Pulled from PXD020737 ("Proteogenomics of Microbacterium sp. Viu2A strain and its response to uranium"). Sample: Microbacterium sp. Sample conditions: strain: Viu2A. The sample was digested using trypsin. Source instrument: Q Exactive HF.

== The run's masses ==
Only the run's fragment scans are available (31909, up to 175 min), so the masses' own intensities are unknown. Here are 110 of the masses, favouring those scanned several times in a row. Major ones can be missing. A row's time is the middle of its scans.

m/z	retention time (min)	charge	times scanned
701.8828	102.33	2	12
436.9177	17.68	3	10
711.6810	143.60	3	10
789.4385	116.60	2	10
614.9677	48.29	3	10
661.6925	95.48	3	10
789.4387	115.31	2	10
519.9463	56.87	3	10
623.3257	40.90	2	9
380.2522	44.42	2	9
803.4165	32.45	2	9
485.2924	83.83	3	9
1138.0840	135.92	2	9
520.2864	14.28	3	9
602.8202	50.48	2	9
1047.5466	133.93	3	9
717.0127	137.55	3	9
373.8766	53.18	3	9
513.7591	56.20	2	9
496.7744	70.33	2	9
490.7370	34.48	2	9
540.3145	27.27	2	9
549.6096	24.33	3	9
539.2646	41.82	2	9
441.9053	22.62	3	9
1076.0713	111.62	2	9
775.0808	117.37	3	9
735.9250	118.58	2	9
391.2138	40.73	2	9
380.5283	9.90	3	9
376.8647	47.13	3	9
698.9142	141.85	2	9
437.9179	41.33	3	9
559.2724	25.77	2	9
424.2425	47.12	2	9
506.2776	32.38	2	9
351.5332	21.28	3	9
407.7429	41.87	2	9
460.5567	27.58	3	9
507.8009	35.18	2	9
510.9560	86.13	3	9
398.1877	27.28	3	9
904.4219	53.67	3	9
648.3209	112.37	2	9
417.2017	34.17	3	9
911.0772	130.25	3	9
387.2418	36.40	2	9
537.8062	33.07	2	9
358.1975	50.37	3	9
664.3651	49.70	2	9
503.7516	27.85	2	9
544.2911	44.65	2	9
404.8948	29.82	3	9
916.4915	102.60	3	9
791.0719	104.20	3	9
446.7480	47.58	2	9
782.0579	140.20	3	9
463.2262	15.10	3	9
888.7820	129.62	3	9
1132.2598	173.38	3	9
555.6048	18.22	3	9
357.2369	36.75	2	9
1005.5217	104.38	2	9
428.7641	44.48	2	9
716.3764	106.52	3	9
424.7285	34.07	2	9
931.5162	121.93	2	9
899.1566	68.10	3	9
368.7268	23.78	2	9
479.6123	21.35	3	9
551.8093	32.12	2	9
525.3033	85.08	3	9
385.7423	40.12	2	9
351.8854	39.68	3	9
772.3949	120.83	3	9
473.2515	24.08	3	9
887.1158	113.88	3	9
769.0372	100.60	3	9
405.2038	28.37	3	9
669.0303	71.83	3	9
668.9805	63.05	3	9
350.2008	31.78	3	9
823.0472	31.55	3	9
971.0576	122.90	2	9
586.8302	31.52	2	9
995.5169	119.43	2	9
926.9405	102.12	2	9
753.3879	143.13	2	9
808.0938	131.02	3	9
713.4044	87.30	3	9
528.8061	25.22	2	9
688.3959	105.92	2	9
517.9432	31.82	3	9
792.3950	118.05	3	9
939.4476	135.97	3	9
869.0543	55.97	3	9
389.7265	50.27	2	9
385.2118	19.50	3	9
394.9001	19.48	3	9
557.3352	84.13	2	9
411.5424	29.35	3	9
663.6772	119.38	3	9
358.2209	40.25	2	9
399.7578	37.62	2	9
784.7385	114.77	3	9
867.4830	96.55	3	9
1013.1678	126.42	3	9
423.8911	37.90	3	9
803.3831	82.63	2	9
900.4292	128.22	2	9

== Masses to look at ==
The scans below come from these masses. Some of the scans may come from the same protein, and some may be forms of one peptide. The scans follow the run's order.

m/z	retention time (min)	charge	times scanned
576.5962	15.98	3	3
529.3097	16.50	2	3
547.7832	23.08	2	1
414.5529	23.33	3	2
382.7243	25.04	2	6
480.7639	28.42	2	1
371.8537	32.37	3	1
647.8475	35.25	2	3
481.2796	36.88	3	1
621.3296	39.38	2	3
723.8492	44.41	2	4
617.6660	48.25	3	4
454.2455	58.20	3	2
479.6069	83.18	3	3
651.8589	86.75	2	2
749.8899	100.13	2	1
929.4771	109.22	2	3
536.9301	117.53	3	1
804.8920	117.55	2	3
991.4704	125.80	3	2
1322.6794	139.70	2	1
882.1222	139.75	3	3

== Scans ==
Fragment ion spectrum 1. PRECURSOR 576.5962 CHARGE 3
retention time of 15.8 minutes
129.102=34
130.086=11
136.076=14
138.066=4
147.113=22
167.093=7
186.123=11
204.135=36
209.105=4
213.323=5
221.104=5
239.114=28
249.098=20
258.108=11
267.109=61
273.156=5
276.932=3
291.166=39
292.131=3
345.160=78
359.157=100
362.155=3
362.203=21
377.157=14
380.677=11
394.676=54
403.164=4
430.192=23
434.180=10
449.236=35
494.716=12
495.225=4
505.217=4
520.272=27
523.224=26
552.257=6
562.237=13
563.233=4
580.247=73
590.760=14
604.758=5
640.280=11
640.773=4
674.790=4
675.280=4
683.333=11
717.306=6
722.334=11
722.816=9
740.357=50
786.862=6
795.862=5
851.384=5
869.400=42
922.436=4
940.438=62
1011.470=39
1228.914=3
Peak labels:
y1-H2O: 129.102
y1-NH3: 130.086
imm. Y: 136.076
y1: 147.113
y2-H2O: 186.123
y2: 204.135
int. HA: 209.105
a2: 239.114
b2-H2O: 249.098
int. EQ: 258.108
b2: 267.109
y3-H2O: 273.156
y3: 291.166
int. GYA: 292.131
b7++: 359.157
y4: 362.203
b3-H2O: 377.157
b8++: 394.676
b9++: 430.192
b4-H2O: 434.180
y5: 449.236
b10++: 494.716
b5-H2O: 505.217
y6: 520.272
b5: 523.224
a6: 552.257
b6-H2O: 562.237
b6: 580.247
b12++: 604.758
b13++: 640.280
b14-H2O++: 674.790
b14-NH3++: 675.280
y7: 683.333
b7: 717.306
y8: 740.357
y17-H2O++: 786.862
y17++: 795.862
y9-H2O: 851.384
y9: 869.400
y10: 940.438
y11: 1011.470
Match: HEQGAGHAAEGYASASGK
How sure: 99%
Other candidates: none found
Source protein: Acetolactate synthase (PWF71_09400, A0AAJ5SGX7, Microbacterium maritypicum)

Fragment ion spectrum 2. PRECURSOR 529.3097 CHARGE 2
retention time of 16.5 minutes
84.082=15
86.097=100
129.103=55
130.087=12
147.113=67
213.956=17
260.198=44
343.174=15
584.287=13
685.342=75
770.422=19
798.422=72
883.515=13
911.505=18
Peak labels:
imm. K-NH3: 84.082
imm. L/I: 86.097
y1-H2O: 129.103
y1-NH3: 130.087
y1: 147.113
y2: 260.198
b6++: 343.174
b5: 584.287
b6: 685.342
a7: 770.422
b7: 798.422
y8-H2O: 883.515
b8: 911.505
Match: RNQANTILK
How sure: 99%
Other candidates: none found
Source protein: Translation initiation factor IF-3 (infC, A0AAD3X251, Microbacterium maritypicum)

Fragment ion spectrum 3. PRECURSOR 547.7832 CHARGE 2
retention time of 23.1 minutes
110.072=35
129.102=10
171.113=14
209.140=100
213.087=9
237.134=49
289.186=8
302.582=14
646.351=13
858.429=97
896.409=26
Peak labels:
imm. H: 110.072
a2: 209.140
int. PD: 213.087
b2: 237.134
y6: 646.351
y8: 858.429
Match: HVPDAEISAR
How sure: 60%
Other candidates: none found
Source protein: Energy-coupling factor ABC transporter ATP-binding protein (F6W70_11970, A0AAD3ZY70, Microbacterium maritypicum), if the peptide is right

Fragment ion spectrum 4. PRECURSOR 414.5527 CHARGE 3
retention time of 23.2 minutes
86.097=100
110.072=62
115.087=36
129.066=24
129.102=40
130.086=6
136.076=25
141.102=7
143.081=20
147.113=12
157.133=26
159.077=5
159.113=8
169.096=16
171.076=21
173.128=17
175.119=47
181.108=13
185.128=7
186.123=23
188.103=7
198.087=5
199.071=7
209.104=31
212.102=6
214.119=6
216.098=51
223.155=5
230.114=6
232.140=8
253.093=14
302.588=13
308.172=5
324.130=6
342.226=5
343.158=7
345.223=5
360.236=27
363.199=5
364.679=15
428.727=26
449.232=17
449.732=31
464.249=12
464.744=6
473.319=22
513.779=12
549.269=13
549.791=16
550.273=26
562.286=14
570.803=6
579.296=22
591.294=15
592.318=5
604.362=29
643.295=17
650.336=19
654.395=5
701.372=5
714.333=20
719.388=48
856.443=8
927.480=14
Peak labels:
imm. L/I: 86.097
imm. H: 110.072
y1-H2O: 129.102
y1-NH3: 130.086
y1: 147.113
int. AH-CO: 181.108
int. NV-CO: 186.123
a2: 188.103
b2-H2O: 198.087
b2-NH3: 199.071
int. AH: 209.104
int. NV: 214.119
b2: 216.098
int. HD: 253.093
int. VAH: 308.172
int. AHD: 324.130
y3-H2O: 342.226
y3: 360.236
y7++: 428.727
y8++: 464.249
y4: 473.319
y9++: 513.779
y10-NH3++: 562.286
y10++: 570.803
y5: 604.362
y6-H2O: 701.372
y6: 719.388
y7: 856.443
y8: 927.480
Match: TNVAHDMLGRK
How sure: 99%
Other candidates: none found
Source protein: ATP synthase subunit a (atpB, A0AAD3X6T8, Microbacterium maritypicum)

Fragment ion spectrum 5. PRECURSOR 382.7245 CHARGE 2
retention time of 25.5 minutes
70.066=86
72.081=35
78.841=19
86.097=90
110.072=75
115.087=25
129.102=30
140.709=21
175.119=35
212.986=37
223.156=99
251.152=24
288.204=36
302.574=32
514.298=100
Peak labels:
imm. L/I: 86.097
y1: 175.119
Match: KFLSGGR
How sure: 25%
Other candidates: none found
Source protein: Sugar ABC transporter permease (NS220_09790, A0A147EWZ1, Microbacterium testaceum), if the peptide is right

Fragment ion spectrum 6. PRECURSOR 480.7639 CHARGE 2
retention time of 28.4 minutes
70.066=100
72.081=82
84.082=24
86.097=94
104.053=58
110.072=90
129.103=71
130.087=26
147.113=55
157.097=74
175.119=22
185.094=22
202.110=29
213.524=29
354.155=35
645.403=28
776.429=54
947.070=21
Peak labels:
imm. P: 70.066
imm. V: 72.081
imm. K-NH3: 84.082
imm. M: 104.053
y1-H2O: 129.103
y1-NH3: 130.087
y1: 147.113
a2: 157.097
b2: 185.094
y6: 645.403
y7: 776.429
Match: SPMQATVVK
How sure: 90%
Other candidates: none found
Source protein: ATP-grasp domain-containing protein (F6W70_15260, A0A4Y4B6G9, Microbacterium maritypicum)

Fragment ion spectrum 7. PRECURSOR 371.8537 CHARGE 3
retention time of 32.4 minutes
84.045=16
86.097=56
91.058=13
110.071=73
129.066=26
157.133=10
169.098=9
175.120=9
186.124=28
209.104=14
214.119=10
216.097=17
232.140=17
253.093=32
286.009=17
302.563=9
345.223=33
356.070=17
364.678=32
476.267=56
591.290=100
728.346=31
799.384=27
Relative to scan 4, this peptide measures about 128.10 Da lighter. Shared peaks include that scan's b2. Shifted by that mass: that scan's y3 to 232.140 (y2 here), y4 to 345.223 (y3 here), y5 to 476.267 (y4 here), y6 to 591.290 (y5 here), y7 to 728.346 (y6 here).
Peak labels:
imm. L/I: 86.097
imm. H: 110.071
y1: 175.120
int. NV-CO: 186.124
int. AH: 209.104
int. NV: 214.119
b2: 216.097
y2: 232.140
int. HD: 253.093
y3: 345.223
y6++: 364.678
y4: 476.267
y5: 591.290
y6: 728.346
y7: 799.384
Match: TNVAHDMLGR
How sure: 99%
Other candidates: none found
Source protein: ATP synthase subunit a (atpB, A0AAD3X6T8, Microbacterium maritypicum)

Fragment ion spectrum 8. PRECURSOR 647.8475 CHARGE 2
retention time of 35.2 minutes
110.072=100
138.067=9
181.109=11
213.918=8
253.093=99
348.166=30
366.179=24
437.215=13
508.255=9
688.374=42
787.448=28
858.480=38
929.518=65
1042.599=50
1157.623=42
Peak labels:
imm. H: 110.072
b2: 253.093
b3-H2O: 348.166
b3: 366.179
b4: 437.215
b5: 508.255
y6: 688.374
y7: 787.448
y8: 858.480
y9: 929.518
y10: 1042.599
y11: 1157.623
Match: HDIAAVGITNQR
How sure: 99%
Other candidates: none found
Source protein: Glycerol kinase (glpK, A0AAD4A061, Microbacterium maritypicum)

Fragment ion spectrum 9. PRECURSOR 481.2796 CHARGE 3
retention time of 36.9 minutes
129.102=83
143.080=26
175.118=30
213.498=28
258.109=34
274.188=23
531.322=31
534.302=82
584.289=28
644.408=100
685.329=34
Against scan 2, the neutral mass is about 384.21 Da heavier. Shared peaks include that scan's b5 and b6. Shifted by that mass: that scan's y1 to 531.322 (y4 here), y2 to 644.408 (y5 here).
Peak labels:
y1: 175.118
y2: 274.188
y4: 531.322
b5: 584.289
y5: 644.408
b6: 685.329
Match: RNQANTILKEVR
How sure: 99%
Other candidates: none found
Source protein: Translation initiation factor IF-3 (infC, A0AAD3X251, Microbacterium maritypicum)

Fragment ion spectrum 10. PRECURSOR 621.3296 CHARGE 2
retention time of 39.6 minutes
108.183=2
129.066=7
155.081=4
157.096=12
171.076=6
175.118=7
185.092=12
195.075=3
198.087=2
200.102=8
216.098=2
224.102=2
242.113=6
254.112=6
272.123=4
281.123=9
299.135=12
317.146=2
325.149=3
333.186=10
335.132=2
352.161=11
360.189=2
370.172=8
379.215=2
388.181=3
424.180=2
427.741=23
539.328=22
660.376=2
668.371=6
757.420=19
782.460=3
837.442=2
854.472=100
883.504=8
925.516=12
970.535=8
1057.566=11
Peak labels:
b2: 129.066
y1: 175.118
b3-H2O: 198.087
b3: 216.098
b4-H2O: 299.135
b4: 317.146
y3: 333.186
a5: 360.189
b5-H2O: 370.172
y7++: 379.215
b5: 388.181
y8++: 427.741
y6: 660.376
y7: 757.420
y8-NH3: 837.442
y8: 854.472
y9: 925.516
Match: GASTAPPLVDSAR
How sure: 99%
Other candidates: none found
Source protein: 3-hydroxyacyl-CoA dehydrogenase family protein (PWF71_05105, A0AAJ6AQP4, Microbacterium maritypicum)

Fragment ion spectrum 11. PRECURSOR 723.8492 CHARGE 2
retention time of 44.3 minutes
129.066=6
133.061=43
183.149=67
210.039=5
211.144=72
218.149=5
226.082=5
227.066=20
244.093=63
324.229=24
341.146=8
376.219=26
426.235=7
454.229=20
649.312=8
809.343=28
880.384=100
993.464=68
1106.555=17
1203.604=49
Peak labels:
int. PL-CO: 183.149
int. PL: 211.144
y2: 218.149
b2-H2O: 226.082
b2-NH3: 227.066
b2: 244.093
int. PLI: 324.229
b3: 341.146
y4: 376.219
a4: 426.235
b4: 454.229
y7: 649.312
y8: 809.343
y9: 880.384
y10: 993.464
y11: 1106.555
y12: 1203.604
Match: DQPLIAC[+57.0215]SADGTAK
How sure: 99%
Other candidates: none found
Source protein: Protein translocase subunit SecD (secD, A0AAD4A056, Microbacterium maritypicum)

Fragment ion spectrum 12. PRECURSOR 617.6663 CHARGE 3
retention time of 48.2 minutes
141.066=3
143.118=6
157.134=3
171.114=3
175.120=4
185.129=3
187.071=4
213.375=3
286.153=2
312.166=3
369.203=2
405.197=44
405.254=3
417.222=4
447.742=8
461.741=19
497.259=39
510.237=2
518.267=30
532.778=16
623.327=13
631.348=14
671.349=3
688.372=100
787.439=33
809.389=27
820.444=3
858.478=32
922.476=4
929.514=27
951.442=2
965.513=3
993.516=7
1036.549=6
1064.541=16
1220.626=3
Relative to scan 8, this peptide measures about 556.30 Da heavier. Recurring here: that scan's y6, y7, y8 and y9. Moved by the same mass: scan 8's b2 to 809.389 (b7 here), b3 to 922.476 (b8 here), b4 to 993.516 (b9 here), b5 to 1064.541 (b10 here).
Peak labels:
int. AV-CO: 143.118
int. IA-CO: 157.134
int. AV: 171.114
y1: 175.120
int. IA: 185.129
b2: 187.071
y2-NH3: 286.153
b7++: 405.197
y3: 417.222
b8++: 461.741
b9++: 497.259
int. TRHD: 510.237
y4: 518.267
b10++: 532.778
y5: 631.348
y6-NH3: 671.349
y6: 688.372
y7: 787.439
b7: 809.389
y8: 858.478
b8: 922.476
y9: 929.514
a9: 965.513
b9: 993.516
a10: 1036.549
b10: 1064.541
b12: 1220.626
Match: ADLTRHDIAAVGITNQR
How sure: 85%
Other candidates: ADITRHDIAAVGITNQR 10%
Source protein: Glycerol kinase (glpK, A0AAD4A061, Microbacterium maritypicum)

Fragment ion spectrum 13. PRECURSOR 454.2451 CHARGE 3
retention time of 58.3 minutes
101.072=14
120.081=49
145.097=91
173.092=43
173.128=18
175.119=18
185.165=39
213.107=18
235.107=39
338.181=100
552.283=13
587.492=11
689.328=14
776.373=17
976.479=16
Peak labels:
a2: 145.097
b2: 173.092
y1: 175.119
y2: 338.181
y4: 552.283
y5: 689.328
y6: 776.373
y8: 976.479
Match: TALVSLSHVDYR
How sure: 99%
Other candidates: none found
Source protein: Kynureninase (PWF71_14335, A0AAJ6AMB6, Microbacterium maritypicum)

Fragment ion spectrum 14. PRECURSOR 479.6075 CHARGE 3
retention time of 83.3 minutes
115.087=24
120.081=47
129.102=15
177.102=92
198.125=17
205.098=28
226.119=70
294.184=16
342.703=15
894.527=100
Peak labels:
imm. F: 120.081
y1-H2O: 129.102
a2: 177.102
int. PQ-CO: 198.125
b2: 205.098
int. PQ: 226.119
y2: 294.184
y8: 894.527
Match: GFLPQPGPIHVFK
How sure: 90%
Other candidates: none found
Source protein: ATP-grasp domain-containing protein (F6W70_15260, A0A4Y4B6G9, Microbacterium maritypicum)

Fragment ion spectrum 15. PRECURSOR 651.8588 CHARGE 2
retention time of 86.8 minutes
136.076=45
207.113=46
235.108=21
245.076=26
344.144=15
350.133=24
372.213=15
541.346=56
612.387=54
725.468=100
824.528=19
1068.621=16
Peak labels:
imm. Y: 136.076
a2: 207.113
b2: 235.108
int. DE: 245.076
int. DEV: 344.144
b3: 350.133
y5: 541.346
y6: 612.387
y7: 725.468
y8: 824.528
y10: 1068.621
Match: AYDEVLAPLGVR
How sure: 99%
Other candidates: none found
Source protein: Kynureninase (PWF71_14335, A0AAJ6AMB6, Microbacterium maritypicum)

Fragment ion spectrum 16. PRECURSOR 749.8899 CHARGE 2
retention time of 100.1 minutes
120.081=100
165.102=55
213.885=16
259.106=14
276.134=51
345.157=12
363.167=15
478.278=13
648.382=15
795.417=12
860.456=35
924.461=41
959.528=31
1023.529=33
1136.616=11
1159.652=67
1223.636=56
Peak labels:
imm. F: 120.081
b2-NH3: 259.106
b2: 276.134
b3-H2O: 345.157
b3: 363.167
y4: 478.278
y6: 648.382
y7: 795.417
y8: 924.461
y9-CH4SO: 959.528
y9: 1023.529
y10: 1136.616
y11-CH4SO: 1159.652
y11: 1223.636
Match: FQSLVEM[+15.9949]GLGFVR
How sure: 99%
Other candidates: none found
Source protein: ATP synthase subunit a (atpB, A0AAD3X6T8, Microbacterium maritypicum)

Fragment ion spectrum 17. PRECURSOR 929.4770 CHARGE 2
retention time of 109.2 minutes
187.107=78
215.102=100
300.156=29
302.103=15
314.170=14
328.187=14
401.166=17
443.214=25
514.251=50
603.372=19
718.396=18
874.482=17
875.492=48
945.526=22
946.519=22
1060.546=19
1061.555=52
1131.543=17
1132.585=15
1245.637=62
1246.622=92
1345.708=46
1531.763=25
Peak labels:
a2: 187.107
b2: 215.102
int. LDA: 300.156
b3: 328.187
b4: 443.214
b5: 514.251
y5: 603.372
y6: 718.396
y8: 874.482
y9: 945.526
y10: 1060.546
y12: 1245.637
Match: DVLDAVNADAGVDLTELK
How sure: 99%
Other candidates: none found
Source protein: Glycerol kinase (glpK, A0AAD4A061, Microbacterium maritypicum)

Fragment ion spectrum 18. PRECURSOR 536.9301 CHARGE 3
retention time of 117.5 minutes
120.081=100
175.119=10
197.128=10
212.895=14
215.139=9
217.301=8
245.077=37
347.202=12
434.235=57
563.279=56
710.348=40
Peak labels:
imm. F: 120.081
y1: 175.119
a2: 215.139
int. DE: 245.077
y3: 347.202
y4: 434.235
y5: 563.279
y6: 710.348
Match: ELDEVAELFESATR
How sure: 90%
Other candidates: none found
Source protein: ATP-grasp domain-containing protein (F6W70_15260, A0A4Y4B6G9, Microbacterium maritypicum)

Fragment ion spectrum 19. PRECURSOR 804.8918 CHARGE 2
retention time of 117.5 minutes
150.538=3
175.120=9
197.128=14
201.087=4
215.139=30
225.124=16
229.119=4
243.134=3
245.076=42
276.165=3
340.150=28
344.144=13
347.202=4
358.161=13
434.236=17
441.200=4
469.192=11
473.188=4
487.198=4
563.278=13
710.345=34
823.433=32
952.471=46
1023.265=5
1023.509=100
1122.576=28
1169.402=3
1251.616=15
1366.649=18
Same neutral mass as scan 18, in a different charge state and at about the same time. Shared peaks include scan 18's y1, y3, y4, y5 and y6.
Peak labels:
y1: 175.120
int. AE: 201.087
a2: 215.139
b2-H2O: 225.124
int. LD: 229.119
b2: 243.134
int. DE: 245.076
y2: 276.165
b3-H2O: 340.150
int. DEV: 344.144
y3: 347.202
b3: 358.161
y4: 434.236
b4-H2O: 469.192
b4: 487.198
y5: 563.278
y6: 710.345
y7: 823.433
y8: 952.471
y9: 1023.509
y10: 1122.576
y11: 1251.616
y12: 1366.649
Match: ELDEVAELFESATR
How sure: 99%
Other candidates: none found
Source protein: ATP-grasp domain-containing protein (F6W70_15260, A0A4Y4B6G9, Microbacterium maritypicum)

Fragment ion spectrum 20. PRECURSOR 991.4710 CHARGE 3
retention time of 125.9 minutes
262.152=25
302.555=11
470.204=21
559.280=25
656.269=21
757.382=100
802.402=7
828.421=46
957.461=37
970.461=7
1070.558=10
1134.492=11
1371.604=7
Peak labels:
y2: 262.152
int. PAWD: 470.204
y5: 559.280
int. PAWDGE: 656.269
y7: 757.382
y8: 828.421
y9: 957.461
y10: 1070.558
b9: 1134.492
Match: WIETEFVNDIPAWDGELEAPTPAESR
How sure: 90%
Other candidates: none found
Source protein: ATP-grasp domain-containing protein (F6W70_15260, A0A4Y4B6G9, Microbacterium maritypicum)

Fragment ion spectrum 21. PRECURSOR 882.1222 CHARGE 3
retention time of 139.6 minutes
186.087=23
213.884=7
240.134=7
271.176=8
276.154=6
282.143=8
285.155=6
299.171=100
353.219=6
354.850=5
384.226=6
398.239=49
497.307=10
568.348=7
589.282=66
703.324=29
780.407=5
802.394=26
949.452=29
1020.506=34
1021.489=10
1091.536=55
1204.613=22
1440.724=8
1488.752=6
Peak labels:
b2: 186.087
a3: 271.176
y2: 276.154
b3-NH3: 282.143
int. GNL: 285.155
b3: 299.171
int. VGNL: 384.226
b4: 398.239
b5: 497.307
b6: 568.348
y5: 589.282
y6: 703.324
y7: 802.394
y8: 949.452
y9: 1020.506
y10: 1091.536
y11: 1204.613
b15: 1440.724
y14: 1488.752
Match: NALVVATEDGSVGNLIAAFVNPTDEK
How sure: 99%
Other candidates: none found
Source protein: DNA modification methylase (PWF71_12845, A0AAJ5SH53, Microbacterium maritypicum)

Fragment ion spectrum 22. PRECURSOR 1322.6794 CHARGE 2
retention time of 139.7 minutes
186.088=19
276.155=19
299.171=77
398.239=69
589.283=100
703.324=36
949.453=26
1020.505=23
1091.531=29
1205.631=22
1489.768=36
Same neutral mass as scan 21, at another charge and at about the same time. Recurring here: that scan's b3, b4, y2, y5, y6, y8, y9 and y10.
Peak labels:
b2: 186.088
y2: 276.155
b3: 299.171
b4: 398.239
y5: 589.283
y6: 703.324
y8: 949.453
y9: 1020.505
y10: 1091.531
Match: NALVVATEDGSVGNLIAAFVNPTDEK
How sure: 90%
Other candidates: none found
Source protein: DNA modification methylase (PWF71_12845, A0AAJ5SH53, Microbacterium maritypicum)

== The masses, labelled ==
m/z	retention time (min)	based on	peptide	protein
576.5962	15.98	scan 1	HEQGAGHAAEGYASASGK	Acetolactate synthase (A0AAJ5SGX7)
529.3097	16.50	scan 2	RNQANTILK	infC
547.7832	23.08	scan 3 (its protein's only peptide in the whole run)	HVPDAEISAR (uncertain)	Energy-coupling factor ABC transporter ATP-binding protein (A0AAD3ZY70), if the peptide is right (rests on one peptide)
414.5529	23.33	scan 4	TNVAHDMLGRK	atpB
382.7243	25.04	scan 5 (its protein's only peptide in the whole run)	KFLSGGR (only a guess)	Sugar ABC transporter permease (A0A147EWZ1), if the peptide is right (rests on one peptide)
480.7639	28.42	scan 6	SPMQATVVK	ATP-grasp domain-containing protein (A0A4Y4B6G9)
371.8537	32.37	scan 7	TNVAHDMLGR	atpB
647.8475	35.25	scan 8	HDIAAVGITNQR	glpK
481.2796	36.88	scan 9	RNQANTILKEVR	infC
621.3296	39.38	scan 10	GASTAPPLVDSAR	3-hydroxyacyl-CoA dehydrogenase family protein (A0AAJ6AQP4)
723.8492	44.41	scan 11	DQPLIAC[+57.0215]SADGTAK	secD
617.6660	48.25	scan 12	ADLTRHDIAAVGITNQR	glpK
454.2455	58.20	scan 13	TALVSLSHVDYR	Kynureninase (A0AAJ6AMB6)
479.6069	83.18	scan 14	GFLPQPGPIHVFK	ATP-grasp domain-containing protein (A0A4Y4B6G9)
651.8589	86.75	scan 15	AYDEVLAPLGVR	Kynureninase (A0AAJ6AMB6)
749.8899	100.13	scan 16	FQSLVEM[+15.9949]GLGFVR	atpB
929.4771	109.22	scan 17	DVLDAVNADAGVDLTELK	glpK
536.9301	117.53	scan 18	ELDEVAELFESATR	ATP-grasp domain-containing protein (A0A4Y4B6G9)
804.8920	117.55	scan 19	ELDEVAELFESATR	ATP-grasp domain-containing protein (A0A4Y4B6G9)
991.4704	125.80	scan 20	WIETEFVNDIPAWDGELEAPTPAESR	ATP-grasp domain-containing protein (A0A4Y4B6G9)
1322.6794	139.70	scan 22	NALVVATEDGSVGNLIAAFVNPTDEK	DNA modification methylase (A0AAJ5SH53)
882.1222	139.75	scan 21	NALVVATEDGSVGNLIAAFVNPTDEK	DNA modification methylase (A0AAJ5SH53)

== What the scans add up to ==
- Scans 2 and 9: 2 peptides of Translation initiation factor IF-3 (infC, A0AAD3X251, Microbacterium maritypicum). These scans cover residues 77-88 of its 207 residues.
- Scans 4, 7 and 16: 3 peptides of ATP synthase subunit a (atpB, A0AAD3X6T8, Microbacterium maritypicum). These scans cover residues 75-98 of its 272 residues.
- Scans 6, 14, 18, 19 and 20: 4 peptides of ATP-grasp domain-containing protein (F6W70_15260, A0A4Y4B6G9, Microbacterium maritypicum). These scans cover residues 175-188, 347-359, 444-469 and 524-532 of its 588 residues.
- Scans 8, 12 and 17: 3 peptides of Glycerol kinase (glpK, A0AAD4A061, Microbacterium maritypicum). These scans cover residues 66-82 and 392-409 of its 504 residues.
- Scans 13 and 15: 2 peptides of Kynureninase (PWF71_14335, A0AAJ6AMB6, Microbacterium maritypicum). These scans cover residues 174-185 and 328-339 of its 412 residues.